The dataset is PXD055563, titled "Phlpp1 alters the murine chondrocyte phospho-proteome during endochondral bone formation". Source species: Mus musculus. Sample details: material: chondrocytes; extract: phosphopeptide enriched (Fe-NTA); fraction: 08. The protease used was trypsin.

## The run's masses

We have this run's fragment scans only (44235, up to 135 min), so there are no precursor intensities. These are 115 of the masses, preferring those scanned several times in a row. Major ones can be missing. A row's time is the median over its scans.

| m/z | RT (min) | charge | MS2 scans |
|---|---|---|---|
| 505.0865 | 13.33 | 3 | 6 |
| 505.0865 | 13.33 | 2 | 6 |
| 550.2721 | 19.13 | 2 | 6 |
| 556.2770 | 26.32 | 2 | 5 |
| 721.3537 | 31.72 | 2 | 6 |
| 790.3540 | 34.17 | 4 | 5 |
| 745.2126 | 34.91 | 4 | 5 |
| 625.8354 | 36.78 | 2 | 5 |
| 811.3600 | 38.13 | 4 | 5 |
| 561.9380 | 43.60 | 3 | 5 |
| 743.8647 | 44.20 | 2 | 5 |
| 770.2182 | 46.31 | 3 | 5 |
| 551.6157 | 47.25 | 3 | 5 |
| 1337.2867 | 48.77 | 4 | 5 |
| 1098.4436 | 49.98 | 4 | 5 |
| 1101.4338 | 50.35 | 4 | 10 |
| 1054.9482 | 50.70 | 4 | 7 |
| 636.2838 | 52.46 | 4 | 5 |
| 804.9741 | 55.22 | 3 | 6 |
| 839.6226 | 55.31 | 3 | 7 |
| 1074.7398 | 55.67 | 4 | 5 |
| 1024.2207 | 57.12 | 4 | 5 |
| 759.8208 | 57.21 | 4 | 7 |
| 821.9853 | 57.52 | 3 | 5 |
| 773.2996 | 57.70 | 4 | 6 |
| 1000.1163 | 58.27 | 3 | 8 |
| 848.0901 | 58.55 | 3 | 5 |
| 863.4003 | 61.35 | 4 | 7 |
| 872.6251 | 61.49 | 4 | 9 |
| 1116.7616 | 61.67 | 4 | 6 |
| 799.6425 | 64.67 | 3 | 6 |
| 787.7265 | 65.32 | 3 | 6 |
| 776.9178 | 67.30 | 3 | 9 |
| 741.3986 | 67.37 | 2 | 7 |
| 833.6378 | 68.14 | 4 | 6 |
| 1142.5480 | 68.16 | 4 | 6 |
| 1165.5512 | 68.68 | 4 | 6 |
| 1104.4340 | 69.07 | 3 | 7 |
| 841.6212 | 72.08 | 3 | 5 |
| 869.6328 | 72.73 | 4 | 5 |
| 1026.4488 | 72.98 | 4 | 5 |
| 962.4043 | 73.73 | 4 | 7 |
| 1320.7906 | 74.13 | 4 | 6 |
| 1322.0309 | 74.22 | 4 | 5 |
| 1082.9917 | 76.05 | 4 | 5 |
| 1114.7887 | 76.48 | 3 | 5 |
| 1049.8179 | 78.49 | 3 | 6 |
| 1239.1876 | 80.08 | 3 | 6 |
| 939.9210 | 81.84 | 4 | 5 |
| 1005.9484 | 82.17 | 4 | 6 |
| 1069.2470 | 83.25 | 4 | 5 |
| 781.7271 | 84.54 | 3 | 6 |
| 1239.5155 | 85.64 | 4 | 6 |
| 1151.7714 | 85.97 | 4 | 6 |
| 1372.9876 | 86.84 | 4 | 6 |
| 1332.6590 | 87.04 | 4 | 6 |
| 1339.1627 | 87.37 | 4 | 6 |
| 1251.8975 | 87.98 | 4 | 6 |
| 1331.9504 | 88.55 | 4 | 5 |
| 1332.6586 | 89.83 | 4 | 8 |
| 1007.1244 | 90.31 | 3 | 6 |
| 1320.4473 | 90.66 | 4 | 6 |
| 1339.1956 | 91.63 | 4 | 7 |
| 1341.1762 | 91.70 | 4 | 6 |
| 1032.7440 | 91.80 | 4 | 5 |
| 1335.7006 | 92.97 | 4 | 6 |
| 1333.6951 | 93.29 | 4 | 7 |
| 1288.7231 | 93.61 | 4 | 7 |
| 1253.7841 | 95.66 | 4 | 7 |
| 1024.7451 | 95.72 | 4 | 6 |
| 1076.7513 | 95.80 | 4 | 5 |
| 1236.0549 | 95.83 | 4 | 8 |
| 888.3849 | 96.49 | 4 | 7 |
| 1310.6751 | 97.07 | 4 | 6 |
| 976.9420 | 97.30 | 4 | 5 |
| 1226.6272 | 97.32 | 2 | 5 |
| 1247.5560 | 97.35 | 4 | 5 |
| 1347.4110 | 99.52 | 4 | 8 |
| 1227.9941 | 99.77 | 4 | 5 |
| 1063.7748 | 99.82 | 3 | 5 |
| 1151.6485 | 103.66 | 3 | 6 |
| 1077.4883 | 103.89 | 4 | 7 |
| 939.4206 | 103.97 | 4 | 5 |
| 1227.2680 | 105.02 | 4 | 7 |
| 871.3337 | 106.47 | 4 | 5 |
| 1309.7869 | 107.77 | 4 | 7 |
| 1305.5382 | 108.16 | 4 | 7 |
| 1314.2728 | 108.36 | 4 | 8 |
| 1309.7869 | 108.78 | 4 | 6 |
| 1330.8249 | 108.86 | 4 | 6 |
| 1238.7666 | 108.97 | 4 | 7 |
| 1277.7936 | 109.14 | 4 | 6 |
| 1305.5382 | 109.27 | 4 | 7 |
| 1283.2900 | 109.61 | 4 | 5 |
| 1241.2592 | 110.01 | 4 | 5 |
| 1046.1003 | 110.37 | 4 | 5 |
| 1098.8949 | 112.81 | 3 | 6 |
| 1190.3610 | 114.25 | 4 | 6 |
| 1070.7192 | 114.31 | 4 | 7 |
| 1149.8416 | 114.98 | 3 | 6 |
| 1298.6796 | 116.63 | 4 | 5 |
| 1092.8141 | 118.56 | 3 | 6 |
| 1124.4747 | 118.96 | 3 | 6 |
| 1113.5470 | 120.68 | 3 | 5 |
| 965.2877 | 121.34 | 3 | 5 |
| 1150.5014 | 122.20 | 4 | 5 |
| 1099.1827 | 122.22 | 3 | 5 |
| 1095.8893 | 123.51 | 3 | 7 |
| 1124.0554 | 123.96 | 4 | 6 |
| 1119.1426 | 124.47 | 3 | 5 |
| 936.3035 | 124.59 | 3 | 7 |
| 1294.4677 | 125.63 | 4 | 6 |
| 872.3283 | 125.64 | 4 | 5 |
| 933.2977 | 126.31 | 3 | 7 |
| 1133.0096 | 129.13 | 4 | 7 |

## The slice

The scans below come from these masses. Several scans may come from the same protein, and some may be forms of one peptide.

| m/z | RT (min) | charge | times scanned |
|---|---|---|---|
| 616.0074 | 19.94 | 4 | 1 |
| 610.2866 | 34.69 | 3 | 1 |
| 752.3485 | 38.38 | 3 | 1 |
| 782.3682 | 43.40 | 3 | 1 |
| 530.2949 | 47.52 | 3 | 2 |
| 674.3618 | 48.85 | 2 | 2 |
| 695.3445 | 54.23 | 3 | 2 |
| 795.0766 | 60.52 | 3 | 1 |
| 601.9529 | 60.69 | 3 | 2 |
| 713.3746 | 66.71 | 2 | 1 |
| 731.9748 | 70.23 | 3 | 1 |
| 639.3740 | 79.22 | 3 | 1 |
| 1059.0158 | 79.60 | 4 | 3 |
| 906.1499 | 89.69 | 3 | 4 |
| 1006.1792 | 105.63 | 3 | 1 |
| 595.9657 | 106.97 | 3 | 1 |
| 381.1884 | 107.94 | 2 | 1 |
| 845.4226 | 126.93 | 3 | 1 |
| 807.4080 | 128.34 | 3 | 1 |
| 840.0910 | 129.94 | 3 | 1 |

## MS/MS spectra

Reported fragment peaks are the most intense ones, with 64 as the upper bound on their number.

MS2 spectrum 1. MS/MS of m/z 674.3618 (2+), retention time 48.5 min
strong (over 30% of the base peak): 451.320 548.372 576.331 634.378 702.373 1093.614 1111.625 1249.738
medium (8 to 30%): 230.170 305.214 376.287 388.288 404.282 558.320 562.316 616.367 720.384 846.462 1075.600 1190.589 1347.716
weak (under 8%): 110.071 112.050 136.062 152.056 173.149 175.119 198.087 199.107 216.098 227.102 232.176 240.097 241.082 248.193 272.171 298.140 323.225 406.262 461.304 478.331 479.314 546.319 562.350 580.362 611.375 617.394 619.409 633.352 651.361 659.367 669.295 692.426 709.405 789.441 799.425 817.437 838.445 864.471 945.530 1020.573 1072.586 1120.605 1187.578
First choice: [TMTpro]-VGDGS[Phospho]PK[TMTpro] (0.99)
From: Leucine zipper protein 1 (Luzp1, Q8R4U7)
Peak annotations: y1 = 451.320; y2 = 548.372; b1 = 404.282; b2 = 461.304; b3 = 576.331; b4 = 633.352; y3-98 = 617.394; y5-98 = 789.441; y6-98 = 846.462; b3-18 = 558.320; b5-98 = 702.373; b6-98 = 799.425; a1 = 376.287; p = 1347.716; whole tag = 305.214

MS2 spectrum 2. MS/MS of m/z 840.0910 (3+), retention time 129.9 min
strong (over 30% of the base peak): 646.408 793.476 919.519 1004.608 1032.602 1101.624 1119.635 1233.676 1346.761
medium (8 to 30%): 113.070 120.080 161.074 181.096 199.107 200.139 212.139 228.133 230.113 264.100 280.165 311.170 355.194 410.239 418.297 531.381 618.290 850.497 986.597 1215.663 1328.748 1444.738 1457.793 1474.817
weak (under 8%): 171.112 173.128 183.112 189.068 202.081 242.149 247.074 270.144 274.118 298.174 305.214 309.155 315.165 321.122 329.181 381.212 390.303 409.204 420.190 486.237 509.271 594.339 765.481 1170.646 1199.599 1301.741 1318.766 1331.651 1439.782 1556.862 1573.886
First choice: [TMTpro]-LLDFGS[Phospho]LSNLQVTQPTVGMN (0.98)
From: Small ribosomal subunit protein eS17 (Rps17, P63276)
Peak annotations: y2 = 264.100; y3 = 321.122; y4 = 420.190; y6 = 618.290; b1 = 418.297; b2 = 531.381; b3 = 646.408; b4 = 793.476; b5 = 850.497; b9 = 1331.651; b10 = 1444.738; y2-17 = 247.074; b6-98 = 919.519; b7-98 = 1032.602; b8-98 = 1119.635; b8-18 = 1199.599; b9-98 = 1233.676; b10-98 = 1346.761; b11-98 = 1474.817; b12-98 = 1573.886; a1 = 390.303; a4 = 765.481; internal GM-28 = 161.074; internal PT-28 = 171.112; internal PT-18 = 181.096; internal GM = 189.068; internal PT = 199.107; internal NL-28 = 200.139; internal SN = 202.081; internal NL = 228.133; internal TQ = 230.113; internal LQ = 242.149; internal PTV-18 = 280.165; internal PTV = 298.174; internal QVT-18 = 311.170; internal LSN = 315.165; internal QVT = 329.181; internal PTVG = 355.194; internal PTVGM = 486.237; imm(F) = 120.080; whole tag = 305.214

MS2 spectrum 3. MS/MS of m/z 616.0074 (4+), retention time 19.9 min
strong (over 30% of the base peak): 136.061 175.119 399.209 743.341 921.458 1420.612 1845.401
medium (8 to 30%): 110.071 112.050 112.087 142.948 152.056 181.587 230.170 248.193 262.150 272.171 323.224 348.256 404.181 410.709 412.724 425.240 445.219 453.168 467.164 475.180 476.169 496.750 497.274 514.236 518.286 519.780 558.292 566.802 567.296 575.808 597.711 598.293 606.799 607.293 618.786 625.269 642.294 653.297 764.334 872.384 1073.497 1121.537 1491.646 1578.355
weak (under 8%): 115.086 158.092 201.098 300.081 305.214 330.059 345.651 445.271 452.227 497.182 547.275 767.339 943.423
First choice: [TMTpro]-S[Phospho]EREN[Deamidated]AEDSDAETQDHSR (0.90)
From: Oxysterol-binding protein-related protein 5 (Osbpl5, Q9ER64)
Peak annotations: y1 = 175.119; y2 = 262.150; y3 = 399.209; y4 = 514.236; y5 = 642.294; y6 = 743.341; y7 = 872.384; y8 = 943.423; y1-17 = 158.092; y5-17 = 625.269; b5-98^2 = 452.227; b9-98^2 = 653.297; b10-98 = 1420.612; b11-98 = 1491.646; imm(H) = 110.071; imm(R-17) = 112.087; whole tag = 305.214

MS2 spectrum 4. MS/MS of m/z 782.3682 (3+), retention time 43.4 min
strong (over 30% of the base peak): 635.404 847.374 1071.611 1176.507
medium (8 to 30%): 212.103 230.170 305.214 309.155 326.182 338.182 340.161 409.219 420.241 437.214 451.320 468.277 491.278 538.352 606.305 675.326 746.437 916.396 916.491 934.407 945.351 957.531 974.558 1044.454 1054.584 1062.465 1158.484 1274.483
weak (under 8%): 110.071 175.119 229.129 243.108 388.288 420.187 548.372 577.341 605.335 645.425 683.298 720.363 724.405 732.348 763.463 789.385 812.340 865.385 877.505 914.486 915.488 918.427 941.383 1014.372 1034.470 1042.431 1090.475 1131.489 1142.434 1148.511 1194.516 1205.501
First choice: [TMTpro]-DADS[Phospho]GDSQNPPNQPSK[TMTpro] (0.99)
From: Trans-Golgi network integral membrane protein 1 (Tgoln1, Q62313) (or a close relative)
Peak annotations: y1 = 451.320; y2 = 538.352; y3 = 635.404; y4 = 763.463; y5 = 877.505; y6 = 974.558; y7 = 1071.611; b1 = 420.241; b2 = 491.278; b3 = 606.305; b6 = 945.351; b9 = 1274.483; y4-17 = 746.437; y6-17 = 957.531; y7-17 = 1054.584; b4-98 = 675.326; b5-98 = 732.348; b6-98 = 847.374; b7-98 = 934.407; b7-18 = 1014.372; b8-98 = 1062.465; b8-18 = 1142.434; b9-98 = 1176.507; internal NP = 212.103; internal QN = 243.108; internal NPP = 309.155; internal QNP = 340.161; internal QNPP = 437.214; whole tag = 305.214

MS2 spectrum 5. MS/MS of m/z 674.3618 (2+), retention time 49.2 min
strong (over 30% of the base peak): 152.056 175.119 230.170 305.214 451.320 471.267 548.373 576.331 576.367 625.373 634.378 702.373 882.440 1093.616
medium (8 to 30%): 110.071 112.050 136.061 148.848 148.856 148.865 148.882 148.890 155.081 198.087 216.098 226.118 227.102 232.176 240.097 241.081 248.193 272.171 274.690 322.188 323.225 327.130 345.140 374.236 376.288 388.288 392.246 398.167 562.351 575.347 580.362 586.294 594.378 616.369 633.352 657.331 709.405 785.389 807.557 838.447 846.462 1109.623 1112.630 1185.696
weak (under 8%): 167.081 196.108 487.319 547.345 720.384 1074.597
The same precursor as scan 1. Shared peaks include scan 1's b3, b4, y1 and y2.
First choice: [TMTpro]-VGDGS[Phospho]PK[TMTpro] (0.98)
From: Leucine zipper protein 1 (Luzp1, Q8R4U7)
Peak annotations: y1 = 451.320; y2 = 548.373; b3 = 576.331; b4 = 633.352; y6-98 = 846.462; b5-98 = 702.373; a1 = 376.288; p-98^2 = 625.373; whole tag = 305.214

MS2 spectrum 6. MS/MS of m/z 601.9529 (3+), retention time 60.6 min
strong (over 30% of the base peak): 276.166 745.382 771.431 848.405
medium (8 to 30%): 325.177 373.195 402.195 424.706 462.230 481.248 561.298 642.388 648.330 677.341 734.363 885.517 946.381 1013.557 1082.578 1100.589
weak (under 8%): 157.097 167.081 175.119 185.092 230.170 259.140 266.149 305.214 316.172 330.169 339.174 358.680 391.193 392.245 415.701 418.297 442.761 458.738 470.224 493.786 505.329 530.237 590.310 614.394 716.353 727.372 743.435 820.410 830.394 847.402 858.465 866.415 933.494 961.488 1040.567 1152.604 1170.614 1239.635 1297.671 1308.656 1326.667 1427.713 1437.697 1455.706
First choice: [TMTpro]-SES[Phospho]SGNLPSVADTR (0.70); else [TMTpro]-SESS[Phospho]GNLPSVADTR (0.25)
Positional isomers that this scan does not fully resolve.
From: A-kinase anchor protein 1, mitochondrial (Akap1, O08715)
Peak annotations (best match): y1 = 175.119; y2 = 276.166; y3 = 391.193; y4 = 462.230; y5 = 561.298; y6 = 648.330; y7 = 745.382; y7^2 = 373.195; y8 = 858.465; b1 = 392.245; b6 = 946.381; y2-17 = 259.140; y7-18 = 727.372; b3-98 = 590.310; b4-98 = 677.341; b5-98 = 734.363; b6-98 = 848.405; b7-98 = 961.488; internal PS-28 = 157.097; internal PS-18 = 167.081; internal PS = 185.092; internal PSVAD = 470.224; whole tag = 305.214

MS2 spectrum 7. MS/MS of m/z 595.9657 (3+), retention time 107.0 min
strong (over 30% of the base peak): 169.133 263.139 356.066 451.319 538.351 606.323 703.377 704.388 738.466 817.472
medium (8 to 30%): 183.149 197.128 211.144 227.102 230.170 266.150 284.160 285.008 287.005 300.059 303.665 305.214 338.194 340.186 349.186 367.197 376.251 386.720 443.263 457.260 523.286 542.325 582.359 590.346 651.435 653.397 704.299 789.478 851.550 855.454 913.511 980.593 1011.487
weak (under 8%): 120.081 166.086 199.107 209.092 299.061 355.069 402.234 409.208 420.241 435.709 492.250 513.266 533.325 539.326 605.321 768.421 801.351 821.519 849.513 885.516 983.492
First choice: [TMTpro]-AM[Oxidation]T[Phospho]PPLPVSTQPF (0.99)
From: A-kinase anchor protein 1, mitochondrial (Akap1, O08715)
Peak annotations: y1 = 166.086; y2 = 263.139; b1 = 376.251; b2 = 523.286; b3 = 704.299; b4 = 801.351; b6 = 1011.487; b3-98 = 606.323; b4-98 = 703.377; b6-98 = 913.511; a6 = 983.492; internal PVS-18 = 266.150; internal PVS = 284.160; internal PVSTQ = 513.266; imm(F) = 120.081; whole tag = 305.214

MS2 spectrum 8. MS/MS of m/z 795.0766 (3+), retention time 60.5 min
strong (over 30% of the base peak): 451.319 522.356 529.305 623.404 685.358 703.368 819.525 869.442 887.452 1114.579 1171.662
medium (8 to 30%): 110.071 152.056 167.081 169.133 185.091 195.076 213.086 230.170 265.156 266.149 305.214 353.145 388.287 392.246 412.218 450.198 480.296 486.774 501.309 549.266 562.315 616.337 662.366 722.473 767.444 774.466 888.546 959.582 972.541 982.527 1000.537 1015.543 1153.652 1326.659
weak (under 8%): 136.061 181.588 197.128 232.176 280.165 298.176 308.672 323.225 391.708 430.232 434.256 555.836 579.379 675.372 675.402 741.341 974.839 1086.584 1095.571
First choice: [TMTpro]-SHSSPSLNPDAS[Phospho]PVTAK[TMTpro] (0.99)
From: PH and SEC7 domain-containing protein 3 (Psd3, Q2PFD7)
Peak annotations: y1 = 451.319; y2 = 522.356; y3 = 623.404; y4 = 722.473; y5 = 819.525; b1 = 392.246; b2 = 529.305; b2^2 = 265.156; b3 = 616.337; b3^2 = 308.672; b4 = 703.368; b6 = 887.452; b7 = 1000.537; b8 = 1114.579; b10 = 1326.659; y6-98 = 888.546; y7-98 = 959.582; y7-98^2 = 480.296; y9-98 = 1171.662; b4-18 = 685.358; b5-18^2 = 391.708; b6-18 = 869.442; b7-18 = 982.527; a2 = 501.309; a4 = 675.372; a7 = 972.541; a8 = 1086.584; internal SP-18 = 167.081; internal PV-28 = 169.133; internal SP = 185.091; internal PV = 197.128; internal PD = 213.086; internal PSL-18 = 280.165; internal PSL = 298.176; internal PSLN = 412.218; imm(H) = 110.071; whole tag = 305.214

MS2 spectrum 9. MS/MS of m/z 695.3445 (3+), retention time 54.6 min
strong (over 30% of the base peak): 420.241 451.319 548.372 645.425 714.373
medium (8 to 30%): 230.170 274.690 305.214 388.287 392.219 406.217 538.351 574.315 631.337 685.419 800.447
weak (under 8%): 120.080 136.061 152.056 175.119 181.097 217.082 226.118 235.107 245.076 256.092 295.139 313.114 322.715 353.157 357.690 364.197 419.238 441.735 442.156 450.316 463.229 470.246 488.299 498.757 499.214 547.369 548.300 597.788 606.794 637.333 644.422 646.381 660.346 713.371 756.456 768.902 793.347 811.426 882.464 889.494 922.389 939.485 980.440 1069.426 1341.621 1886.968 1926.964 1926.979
First choice: [TMTpro]-DPGGT[Phospho]PAGGTDEPPK[TMTpro] (0.99)
From: B-cell CLL/lymphoma 7 protein family member C (Bcl7c, O08664)
Peak annotations: y1 = 451.319; y2 = 548.372; y2^2 = 274.690; y3 = 645.425; y5 = 889.494; b1 = 420.241; b3 = 574.315; b4 = 631.337; b7 = 980.440; y4-18 = 756.456; b5-98 = 714.373; b6-98 = 811.426; b7-98 = 882.464; b8-98 = 939.485; b12-98 = 1341.621; internal TD = 217.082; internal PAG = 226.118; internal DE = 245.076; internal PAGGTD = 499.214; whole tag = 305.214

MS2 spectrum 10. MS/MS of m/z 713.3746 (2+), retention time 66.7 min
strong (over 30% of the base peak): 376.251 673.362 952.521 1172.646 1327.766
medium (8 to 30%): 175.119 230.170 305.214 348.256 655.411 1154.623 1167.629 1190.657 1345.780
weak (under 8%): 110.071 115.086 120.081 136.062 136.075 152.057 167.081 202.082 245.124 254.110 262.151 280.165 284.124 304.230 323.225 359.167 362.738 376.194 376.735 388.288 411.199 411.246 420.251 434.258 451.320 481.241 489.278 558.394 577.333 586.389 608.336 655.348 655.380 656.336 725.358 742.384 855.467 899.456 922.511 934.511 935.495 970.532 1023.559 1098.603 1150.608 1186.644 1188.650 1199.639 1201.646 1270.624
First choice: [TMTpro]-APLS[Phospho]PSLNSR (0.99)
From: F-box only protein 42 (Fbxo42, Q6PDJ6)
Peak annotations: y1 = 175.119; y2 = 262.151; y3 = 376.194; y4 = 489.278; y6 = 673.362; b1 = 376.251; b3 = 586.389; y2-17 = 245.124; y3-17 = 359.167; y6-18 = 655.348; y6-17 = 656.336; y7-98 = 742.384; y8-98 = 855.467; y9-98 = 952.521; b4-98 = 655.411; a1 = 348.256; a3 = 558.394; whole tag = 305.214

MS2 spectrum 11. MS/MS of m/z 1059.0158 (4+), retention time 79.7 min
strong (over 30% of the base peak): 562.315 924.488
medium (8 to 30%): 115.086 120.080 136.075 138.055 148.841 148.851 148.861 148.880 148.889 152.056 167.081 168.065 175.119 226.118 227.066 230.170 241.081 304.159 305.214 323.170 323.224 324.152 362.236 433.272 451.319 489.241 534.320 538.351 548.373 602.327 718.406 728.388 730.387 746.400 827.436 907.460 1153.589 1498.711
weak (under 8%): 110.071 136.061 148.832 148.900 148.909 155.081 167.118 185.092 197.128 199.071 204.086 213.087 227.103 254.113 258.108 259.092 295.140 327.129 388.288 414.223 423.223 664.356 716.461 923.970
First choice: [TMTpro]-GAEPSPGGT[Phospho]PQPSRPGSPTGPPEVITEDTQPPQLGQER (0.45); else [TMTpro]-GAEPSPGGTPQPSRPGS[Phospho]PTGPPEVITEDTQPPQLGQER (0.30); else [TMTpro]-GAEPSPGGTPQPS[Phospho]RPGSPTGPPEVITEDTQPPQLGQER (0.10)
Positional isomers that this scan does not fully resolve.
From: B-cell CLL/lymphoma 7 protein family member C (Bcl7c, O08664)
Peak annotations (best match): y1 = 175.119; y2 = 304.159; y4 = 489.241; y5 = 602.327; y6 = 730.387; y7 = 827.436; y7^2 = 414.223; y8 = 924.488; y10 = 1153.589; y13 = 1498.711; b1 = 362.236; b2 = 433.272; b3 = 562.315; b5 = 746.400; y8-17 = 907.460; b5-18 = 728.388; b17-98^2 = 923.970; a3 = 534.320; a5 = 718.406; internal PG = 155.081; internal PS-18 = 167.081; internal PS = 185.092; internal PQ = 226.118; internal EP = 227.103; internal QE = 258.108; internal PQP = 323.170; internal PPEV = 423.223; whole tag = 305.214

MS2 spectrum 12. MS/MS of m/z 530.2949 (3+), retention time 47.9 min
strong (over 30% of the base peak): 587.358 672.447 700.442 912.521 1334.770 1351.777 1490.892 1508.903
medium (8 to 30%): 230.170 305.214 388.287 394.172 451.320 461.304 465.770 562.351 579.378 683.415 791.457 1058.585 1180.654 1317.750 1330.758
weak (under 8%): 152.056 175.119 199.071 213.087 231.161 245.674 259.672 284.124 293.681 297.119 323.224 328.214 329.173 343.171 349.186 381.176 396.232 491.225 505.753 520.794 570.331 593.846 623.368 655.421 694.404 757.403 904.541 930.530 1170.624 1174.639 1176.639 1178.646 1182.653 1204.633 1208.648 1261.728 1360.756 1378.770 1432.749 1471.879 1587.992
First choice: [TMTpro]-RGS[Phospho]LPDQK[TMTpro] (0.99)
From: F-box only protein 42 (Fbxo42, Q6PDJ6)
Peak annotations: y1 = 451.320; y2 = 579.378; y3 = 694.404; y4 = 791.457; y4^2 = 396.232; y5 = 904.541; b1^2 = 231.161; b2^2 = 259.672; b3^2 = 343.171; b6^2 = 505.753; y2-17 = 562.351; b3-98 = 587.358; b4-98 = 700.442; b6-98 = 912.521; b7-98^2 = 520.794; whole tag = 305.214

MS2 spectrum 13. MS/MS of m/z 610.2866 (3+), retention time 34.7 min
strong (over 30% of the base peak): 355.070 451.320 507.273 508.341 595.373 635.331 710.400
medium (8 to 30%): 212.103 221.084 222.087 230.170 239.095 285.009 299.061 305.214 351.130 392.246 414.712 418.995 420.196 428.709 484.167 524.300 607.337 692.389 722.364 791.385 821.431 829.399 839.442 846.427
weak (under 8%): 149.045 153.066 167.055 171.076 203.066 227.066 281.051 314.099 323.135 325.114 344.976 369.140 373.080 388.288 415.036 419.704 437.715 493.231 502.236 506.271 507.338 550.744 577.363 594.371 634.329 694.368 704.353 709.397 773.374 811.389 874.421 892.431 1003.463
First choice: [TMTpro]-SDQSS[Phospho]TEDSGK[TMTpro] (0.90); else [TMTpro]-SDQSST[Phospho]EDSGK[TMTpro] (0.05)
Positional isomers that this scan does not fully resolve.
From: Trans-Golgi network integral membrane protein 1 (Tgoln1, Q62313) (or a close relative)
Peak annotations (best match): y1 = 451.320; y2 = 508.341; y3 = 595.373; y4 = 710.400; y5 = 839.442; b1 = 392.246; b2 = 507.273; b3 = 635.331; b4 = 722.364; y3-18 = 577.363; y4-18 = 692.389; y5-18 = 821.431; b4-18 = 704.353; b5-98 = 791.385; b6-98 = 892.431; a3 = 607.337; a4 = 694.368; internal DS = 203.066; whole tag = 305.214

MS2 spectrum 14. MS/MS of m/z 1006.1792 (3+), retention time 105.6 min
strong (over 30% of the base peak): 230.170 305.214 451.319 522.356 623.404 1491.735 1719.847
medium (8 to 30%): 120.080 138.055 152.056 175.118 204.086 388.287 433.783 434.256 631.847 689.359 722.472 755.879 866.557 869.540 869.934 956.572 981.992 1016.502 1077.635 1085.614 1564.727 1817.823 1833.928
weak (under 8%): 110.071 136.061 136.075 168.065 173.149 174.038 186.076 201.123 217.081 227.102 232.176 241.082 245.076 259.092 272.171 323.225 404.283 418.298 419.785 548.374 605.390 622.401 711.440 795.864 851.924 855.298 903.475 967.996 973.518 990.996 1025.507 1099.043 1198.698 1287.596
First choice: [TMTpro]-EK[TMTpro]PDS[Phospho]DDDLDIESFVTAK[TMTpro] (0.99)
From: Leucine zipper protein 1 (Luzp1, Q8R4U7)
Peak annotations: y1 = 451.319; y2 = 522.356; y3 = 623.404; y4 = 722.472; y5 = 869.540; y6 = 956.572; y7 = 1085.614; y8 = 1198.698; b1 = 434.256; b2 = 866.557; b2^2 = 433.783; b8^2 = 795.864; y3-18 = 605.390; b6-98^2 = 631.847; b7-98^2 = 689.359; b11-98 = 1833.928; b12-98^2 = 981.992; b13-98^2 = 1025.507; b14-98^2 = 1099.043; p-98^3 = 973.518; internal VT = 201.123; internal ES = 217.081; imm(F) = 120.080; whole tag = 305.214

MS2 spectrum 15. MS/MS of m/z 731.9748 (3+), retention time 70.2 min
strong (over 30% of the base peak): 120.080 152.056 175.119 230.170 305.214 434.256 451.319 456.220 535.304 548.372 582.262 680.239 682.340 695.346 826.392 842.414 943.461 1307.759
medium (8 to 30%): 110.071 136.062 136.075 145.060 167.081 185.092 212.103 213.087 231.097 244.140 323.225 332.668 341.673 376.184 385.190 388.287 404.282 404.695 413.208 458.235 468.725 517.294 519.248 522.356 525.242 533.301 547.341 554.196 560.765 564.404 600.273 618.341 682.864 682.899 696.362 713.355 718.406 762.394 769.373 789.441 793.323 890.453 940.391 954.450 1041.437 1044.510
First choice: [TMTpro]-ETM[Oxidation]SGQTTFLGS[Phospho]PDS[Phospho]R (0.98)
From: Oxysterol-binding protein-related protein 5 (Osbpl5, Q9ER64)
Peak annotations: y1 = 175.119; y4 = 554.196; b1 = 434.256; b2 = 535.304; b3 = 682.340; b4 = 769.373; b5 = 826.392; b6 = 954.450; y2-98 = 244.140; y4-98 = 456.220; y6-98 = 680.239; y7-98 = 793.323; y8-98 = 940.391; y9-98 = 1041.437; b2-18 = 517.294; b3-64 = 618.341; b5-64 = 762.394; b6-64 = 890.453; imm(F) = 120.080; whole tag = 305.214

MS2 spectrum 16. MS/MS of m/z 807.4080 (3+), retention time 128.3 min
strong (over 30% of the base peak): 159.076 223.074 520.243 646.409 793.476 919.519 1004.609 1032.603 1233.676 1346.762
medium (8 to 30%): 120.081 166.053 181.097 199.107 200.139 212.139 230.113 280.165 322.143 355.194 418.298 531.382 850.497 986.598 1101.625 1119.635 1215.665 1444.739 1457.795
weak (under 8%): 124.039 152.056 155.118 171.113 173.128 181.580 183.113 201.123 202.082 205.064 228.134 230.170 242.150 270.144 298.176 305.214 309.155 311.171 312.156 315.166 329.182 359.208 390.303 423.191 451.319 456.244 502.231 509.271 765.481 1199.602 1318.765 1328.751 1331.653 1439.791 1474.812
Against scan 2, the neutral mass is about 98.05 Da lighter. Recurring here: that scan's b1, b2, b3, b4, b5, b9 and b10. Shifted by that mass: that scan's y2 to 166.053 (y1 here), y3 to 223.074 (y2 here), y4 to 322.143 (y3 here), y6 to 520.243 (y5 here).
First choice: [TMTpro]-LLDFGS[Phospho]LSNLQVTQPTVGM[Oxidation] (0.98)
From: Small ribosomal subunit protein eS17 (Rps17, P63276)
Peak annotations: y1 = 166.053; y2 = 223.074; y3 = 322.143; y4 = 423.191; y5 = 520.243; b1 = 418.298; b2 = 531.382; b3 = 646.409; b4 = 793.476; b5 = 850.497; b9 = 1331.653; b10 = 1444.739; y2-64 = 159.076; y2-18 = 205.064; y5-64 = 456.244; y5-18 = 502.231; b6-98 = 919.519; b7-98 = 1032.603; b8-98 = 1119.635; b8-18 = 1199.602; b9-98 = 1233.676; b10-98 = 1346.762; b11-98 = 1474.812; a1 = 390.303; a4 = 765.481; internal PT-28 = 171.113; internal LS-28 = 173.128; internal PT-18 = 181.097; internal LS-18 = 183.113; internal PT = 199.107; internal NL-28 = 200.139; internal LS = 201.123; internal SN = 202.082; internal NL = 228.134; internal TQ = 230.113; internal LQ = 242.150; internal PTV-18 = 280.165; internal PTV = 298.176; internal QVT-18 = 311.171; internal LSN = 315.166; internal QVT = 329.182; imm(F) = 120.081; whole tag = 305.214

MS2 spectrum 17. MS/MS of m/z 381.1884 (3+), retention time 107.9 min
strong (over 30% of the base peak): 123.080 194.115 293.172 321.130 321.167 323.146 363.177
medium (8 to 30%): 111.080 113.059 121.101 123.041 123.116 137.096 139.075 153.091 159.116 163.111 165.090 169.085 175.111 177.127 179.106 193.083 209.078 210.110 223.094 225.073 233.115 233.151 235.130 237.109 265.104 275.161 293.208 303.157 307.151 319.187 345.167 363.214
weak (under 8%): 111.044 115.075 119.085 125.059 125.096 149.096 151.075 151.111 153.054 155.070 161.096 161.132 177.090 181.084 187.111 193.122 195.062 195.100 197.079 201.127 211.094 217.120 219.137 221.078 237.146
First choice: none found

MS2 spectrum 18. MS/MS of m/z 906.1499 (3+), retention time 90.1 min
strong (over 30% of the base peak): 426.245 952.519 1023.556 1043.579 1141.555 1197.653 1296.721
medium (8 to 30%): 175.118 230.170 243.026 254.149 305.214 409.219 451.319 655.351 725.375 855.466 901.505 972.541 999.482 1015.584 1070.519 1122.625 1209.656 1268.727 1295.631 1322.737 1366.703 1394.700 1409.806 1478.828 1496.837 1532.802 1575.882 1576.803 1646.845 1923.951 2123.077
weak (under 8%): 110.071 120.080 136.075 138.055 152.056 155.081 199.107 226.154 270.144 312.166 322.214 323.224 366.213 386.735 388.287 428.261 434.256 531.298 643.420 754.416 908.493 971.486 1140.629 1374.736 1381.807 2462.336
First choice: [TMTpro]-RLSEEAC[Trioxidation]PGVLSVAPTVTQPPGR (0.90)
From: A-kinase anchor protein 1, mitochondrial (Akap1, O08715)
Peak annotations: y1 = 175.118; y4 = 426.245; y6 = 655.351; y7 = 754.416; y8 = 855.466; y9 = 952.519; y10 = 1023.556; y11 = 1122.625; y12 = 1209.656; y13 = 1322.737; y15 = 1478.828; y16 = 1575.882; b7 = 1141.555; b9 = 1295.631; b10 = 1394.700; y3-17 = 312.166; y4-17 = 409.219; b3-18 = 643.420; b3-18^2 = 322.214; b4-18^2 = 386.735; b5-18 = 901.505; b6-18 = 972.541; b12-18 = 1576.803; internal PG = 155.081; internal PT = 199.107; internal PGV = 254.149; internal APT = 270.144; whole tag = 305.214

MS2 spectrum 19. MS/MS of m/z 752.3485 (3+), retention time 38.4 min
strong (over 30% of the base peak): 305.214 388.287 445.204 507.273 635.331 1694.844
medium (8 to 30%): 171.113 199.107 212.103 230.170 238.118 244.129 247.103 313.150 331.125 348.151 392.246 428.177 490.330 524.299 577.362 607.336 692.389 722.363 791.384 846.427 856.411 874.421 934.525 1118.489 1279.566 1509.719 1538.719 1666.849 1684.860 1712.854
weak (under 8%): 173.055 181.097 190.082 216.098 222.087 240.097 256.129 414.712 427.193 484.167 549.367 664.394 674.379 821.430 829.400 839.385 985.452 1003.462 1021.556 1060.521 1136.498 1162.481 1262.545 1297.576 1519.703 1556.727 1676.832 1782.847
Compared with scan 13, this peptide measures about 426.19 Da heavier. Recurring here: scan 13's b1, b2, b3 and b4. Shifted by that mass: that scan's y2 to 934.525 (y7 here), y3 to 1021.556 (y8 here).
First choice: [TMTpro]-SDQSS[Phospho]TEDSGK[TMTpro]PTGGN (0.80); else [TMTpro]-SDQSST[Phospho]EDSGK[TMTpro]PTGGN (0.15)
Positional isomers that this scan does not fully resolve.
From: Trans-Golgi network integral membrane protein 1 (Tgoln1, Q62313) (or a close relative)
Peak annotations (best match): y2 = 190.082; y3 = 247.103; y4 = 348.151; y5 = 445.204; y7 = 934.525; y8 = 1021.556; b1 = 392.246; b2 = 507.273; b3 = 635.331; b4 = 722.363; y2-17 = 173.055; y4-17 = 331.125; y5-18 = 427.193; y5-17 = 428.177; b5-98 = 791.384; b8-98 = 1136.498; b11-98 = 1712.854; a3 = 607.336; internal PT-28 = 171.113; internal PT-18 = 181.097; internal PT = 199.107; internal QS = 216.098; internal PTG-18 = 238.118; internal PTG = 256.129; internal PTGG = 313.150; internal GK[TMTpro] = 490.330; internal SGK[TMTpro] = 577.362; internal DSGK[TMTpro] = 692.389; whole tag = 305.214

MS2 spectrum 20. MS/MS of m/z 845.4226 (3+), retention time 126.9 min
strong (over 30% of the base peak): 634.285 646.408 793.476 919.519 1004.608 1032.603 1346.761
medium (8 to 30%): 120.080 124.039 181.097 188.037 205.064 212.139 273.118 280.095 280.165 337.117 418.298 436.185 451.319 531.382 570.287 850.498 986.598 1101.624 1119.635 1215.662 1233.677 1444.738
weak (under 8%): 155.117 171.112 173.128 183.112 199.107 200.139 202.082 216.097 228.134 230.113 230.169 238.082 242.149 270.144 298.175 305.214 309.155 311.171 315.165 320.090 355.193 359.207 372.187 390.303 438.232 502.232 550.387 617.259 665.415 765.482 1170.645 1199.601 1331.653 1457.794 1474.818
Against scan 2, this peptide measures about 15.99 Da heavier. The peaks in common include scan 2's b1, b2, b3, b4, b5, b9 and b10. Shifted by that mass: that scan's y2 to 280.095, y3 to 337.117, y4 to 436.185, y6 to 634.285.
First choice: [TMTpro]-LLDFGS[Phospho]LSNLQVTQPTVGM[Oxidation]N (0.95)
From: Small ribosomal subunit protein eS17 (Rps17, P63276)
Peak annotations: y2 = 280.095; y3 = 337.117; y4 = 436.185; y6 = 634.285; b1 = 418.298; b2 = 531.382; b3 = 646.408; b4 = 793.476; b5 = 850.498; b9 = 1331.653; b10 = 1444.738; y2-64 = 216.097; y3-64 = 273.118; y3-17 = 320.090; y4-64 = 372.187; y6-64 = 570.287; y6-17 = 617.259; b6-98 = 919.519; b7-98 = 1032.603; b8-98 = 1119.635; b8-18 = 1199.601; b9-98 = 1233.677; b10-98 = 1346.761; b11-98 = 1474.818; a1 = 390.303; a4 = 765.482; internal PT-28 = 171.112; internal PT-18 = 181.097; internal PT = 199.107; internal NL-28 = 200.139; internal SN = 202.082; internal GM[Oxidation] = 205.064; internal NL = 228.134; internal TQ = 230.113; internal LQ = 242.149; internal PTV-18 = 280.165; internal PTV = 298.175; internal LSN = 315.165; internal PTVGM[Oxidation] = 502.232; imm(F) = 120.080; whole tag = 305.214

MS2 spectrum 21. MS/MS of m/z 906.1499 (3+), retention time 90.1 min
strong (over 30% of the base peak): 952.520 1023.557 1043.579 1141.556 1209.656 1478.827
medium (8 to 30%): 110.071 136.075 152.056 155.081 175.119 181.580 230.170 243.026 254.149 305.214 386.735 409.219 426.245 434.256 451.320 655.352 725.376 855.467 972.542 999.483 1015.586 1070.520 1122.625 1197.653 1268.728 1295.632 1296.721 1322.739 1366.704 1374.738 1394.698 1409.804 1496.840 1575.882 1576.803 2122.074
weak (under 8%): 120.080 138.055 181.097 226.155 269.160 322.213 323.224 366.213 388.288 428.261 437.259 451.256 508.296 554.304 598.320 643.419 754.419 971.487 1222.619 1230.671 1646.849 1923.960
The same precursor as scan 18 and at about the same time. The peaks in common include that scan's y8, y9, y10, y11, y12, y13, y15 and y16.
First choice: [TMTpro]-RLSEEAC[Trioxidation]PGVLSVAPTVTQPPGR (0.85)
From: A-kinase anchor protein 1, mitochondrial (Akap1, O08715)
Peak annotations: y1 = 175.119; y4 = 426.245; y5 = 554.304; y6 = 655.352; y7 = 754.419; y8 = 855.467; y9 = 952.520; y10 = 1023.557; y11 = 1122.625; y12 = 1209.656; y13 = 1322.739; y15 = 1478.827; y16 = 1575.882; b7 = 1141.556; b9 = 1295.632; b10 = 1394.698; y4-17 = 409.219; b3-18 = 643.419; b3-18^2 = 322.213; b4-18^2 = 386.735; b5-18^2 = 451.256; b6-18 = 972.542; b12-18 = 1576.803; internal PG = 155.081; internal PGV = 254.149; whole tag = 305.214

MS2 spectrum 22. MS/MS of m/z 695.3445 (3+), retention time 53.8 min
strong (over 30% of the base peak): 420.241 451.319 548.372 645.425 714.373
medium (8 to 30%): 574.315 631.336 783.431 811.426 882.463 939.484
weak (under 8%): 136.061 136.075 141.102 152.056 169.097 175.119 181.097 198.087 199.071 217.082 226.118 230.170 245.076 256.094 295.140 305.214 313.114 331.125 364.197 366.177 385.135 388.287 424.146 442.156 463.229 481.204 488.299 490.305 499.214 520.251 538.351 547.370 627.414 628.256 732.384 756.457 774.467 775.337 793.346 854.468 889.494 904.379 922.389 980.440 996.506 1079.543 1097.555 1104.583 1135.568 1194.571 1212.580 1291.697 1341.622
Same precursor as scan 9. Recurring here: scan 9's b1, b3, b4, b7, y1, y2, y3 and y5.
First choice: [TMTpro]-DPGGT[Phospho]PAGGTDEPPK[TMTpro] (0.99)
From: B-cell CLL/lymphoma 7 protein family member C (Bcl7c, O08664)
Peak annotations: y1 = 451.319; y2 = 548.372; y3 = 645.425; y4 = 774.467; y5 = 889.494; y8 = 1104.583; b1 = 420.241; b3 = 574.315; b4 = 631.336; b7 = 980.440; y3-18 = 627.414; y4-18 = 756.457; b5-98 = 714.373; b6-98 = 811.426; b7-98 = 882.463; b8-98 = 939.484; b9-98 = 996.506; b10-98 = 1097.555; b11-98 = 1212.580; b12-98 = 1341.622; internal PA-28 = 141.102; internal PA = 169.097; internal TD-18 = 199.071; internal TD = 217.082; internal PAG = 226.118; internal DE = 245.076; internal GGTD = 331.125; internal PAGGTD = 499.214; whole tag = 305.214

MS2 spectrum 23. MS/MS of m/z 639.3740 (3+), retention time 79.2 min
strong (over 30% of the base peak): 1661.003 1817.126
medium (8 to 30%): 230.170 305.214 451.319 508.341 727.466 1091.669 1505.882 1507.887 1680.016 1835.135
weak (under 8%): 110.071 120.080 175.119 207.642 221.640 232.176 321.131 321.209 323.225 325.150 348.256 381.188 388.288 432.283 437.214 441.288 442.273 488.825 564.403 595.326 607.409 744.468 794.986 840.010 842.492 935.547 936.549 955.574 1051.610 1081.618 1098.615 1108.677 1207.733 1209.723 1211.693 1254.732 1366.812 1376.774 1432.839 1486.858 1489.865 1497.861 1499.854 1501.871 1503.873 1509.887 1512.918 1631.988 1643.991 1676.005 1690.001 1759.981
First choice: [TMTpro]-K[TMTpro]GS[Phospho]LDYLK[TMTpro] (0.99)
From: Leucine zipper protein 1 (Luzp1, Q8R4U7)
Peak annotations: y1 = 451.319; y2 = 564.403; y3 = 727.466; y4 = 842.492; y5 = 955.574; b5^2 = 595.326; y7-98 = 1081.618; b3-98^2 = 432.283; b4-98^2 = 488.825; b5-98 = 1091.669; b6-98 = 1254.732; whole tag = 305.214

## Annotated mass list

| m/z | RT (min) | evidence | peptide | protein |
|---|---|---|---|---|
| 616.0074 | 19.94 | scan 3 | [TMTpro]-S[Phospho]EREN[Deamidated]AEDSDAETQDHSR | Osbpl5 |
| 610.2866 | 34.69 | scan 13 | [TMTpro]-SDQSS[Phospho]TEDSGK[TMTpro] (site uncertain) | Tgoln1 (or a close relative) |
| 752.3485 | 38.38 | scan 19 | [TMTpro]-SDQSS[Phospho]TEDSGK[TMTpro]PTGGN (site uncertain) | Tgoln1 (or a close relative) |
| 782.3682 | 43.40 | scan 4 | [TMTpro]-DADS[Phospho]GDSQNPPNQPSK[TMTpro] | Tgoln1 (or a close relative) |
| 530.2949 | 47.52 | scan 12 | [TMTpro]-RGS[Phospho]LPDQK[TMTpro] | Fbxo42 |
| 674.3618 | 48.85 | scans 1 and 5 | [TMTpro]-VGDGS[Phospho]PK[TMTpro] | Luzp1 |
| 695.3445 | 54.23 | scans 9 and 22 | [TMTpro]-DPGGT[Phospho]PAGGTDEPPK[TMTpro] | Bcl7c |
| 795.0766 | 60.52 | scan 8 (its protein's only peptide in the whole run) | [TMTpro]-SHSSPSLNPDAS[Phospho]PVTAK[TMTpro] | Psd3 (rests on one peptide) |
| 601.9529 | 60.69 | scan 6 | [TMTpro]-SES[Phospho]SGNLPSVADTR (site uncertain) | Akap1 |
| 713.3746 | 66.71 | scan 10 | [TMTpro]-APLS[Phospho]PSLNSR | Fbxo42 |
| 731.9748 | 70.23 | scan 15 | [TMTpro]-ETM[Oxidation]SGQTTFLGS[Phospho]PDS[Phospho]R | Osbpl5 |
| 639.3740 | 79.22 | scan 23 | [TMTpro]-K[TMTpro]GS[Phospho]LDYLK[TMTpro] | Luzp1 |
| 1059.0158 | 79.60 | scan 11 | [TMTpro]-GAEPSPGGT[Phospho]PQPSRPGSPTGPPEVITEDTQPPQLGQER (site uncertain) | Bcl7c |
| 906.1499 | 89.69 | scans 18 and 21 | [TMTpro]-RLSEEAC[Trioxidation]PGVLSVAPTVTQPPGR | Akap1 |
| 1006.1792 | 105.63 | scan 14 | [TMTpro]-EK[TMTpro]PDS[Phospho]DDDLDIESFVTAK[TMTpro] | Luzp1 |
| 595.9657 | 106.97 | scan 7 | [TMTpro]-AM[Oxidation]T[Phospho]PPLPVSTQPF | Akap1 |
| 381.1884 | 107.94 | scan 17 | unlabelled | - |
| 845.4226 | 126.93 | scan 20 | [TMTpro]-LLDFGS[Phospho]LSNLQVTQPTVGM[Oxidation]N | Rps17 |
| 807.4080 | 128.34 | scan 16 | [TMTpro]-LLDFGS[Phospho]LSNLQVTQPTVGM[Oxidation] | Rps17 |
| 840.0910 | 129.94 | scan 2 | [TMTpro]-LLDFGS[Phospho]LSNLQVTQPTVGMN | Rps17 |

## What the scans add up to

- Scans 1, 5, 14 and 23: 3 peptides of Leucine zipper protein 1 (Luzp1, Q8R4U7). These scans cover residues 259-266, 656-673 and 862-868 of its 1068 residues.
- Scans 2, 16 and 20: 2 peptides of Small ribosomal subunit protein eS17 (Rps17, P63276). These scans cover residues 108-127 of its 135 residues.
- Scans 3 and 15: 2 peptides of Oxysterol-binding protein-related protein 5 (Osbpl5, Q9ER64). These scans cover residues 303-320 and 735-750 of its 874 residues.
- Scans 4, 13 and 19: 3 peptides of Trans-Golgi network integral membrane protein 1 (Tgoln1, Q62313). These scans cover residues 25-40 and 126-141 of its 353 residues. Each could also come from a close relative.
- Scans 6, 7, 18 and 21: 3 peptides of A-kinase anchor protein 1, mitochondrial (Akap1, O08715). These scans cover residues 53-75, 101-114 and 485-497 of its 857 residues.
- Scans 9, 11 and 22: 2 peptides of B-cell CLL/lymphoma 7 protein family member C (Bcl7c, O08664). These scans cover residues 110-162 of its 217 residues.
- Scans 10 and 12: 2 peptides of F-box only protein 42 (Fbxo42, Q6PDJ6). These scans cover residues 362-371 and 486-493 of its 717 residues.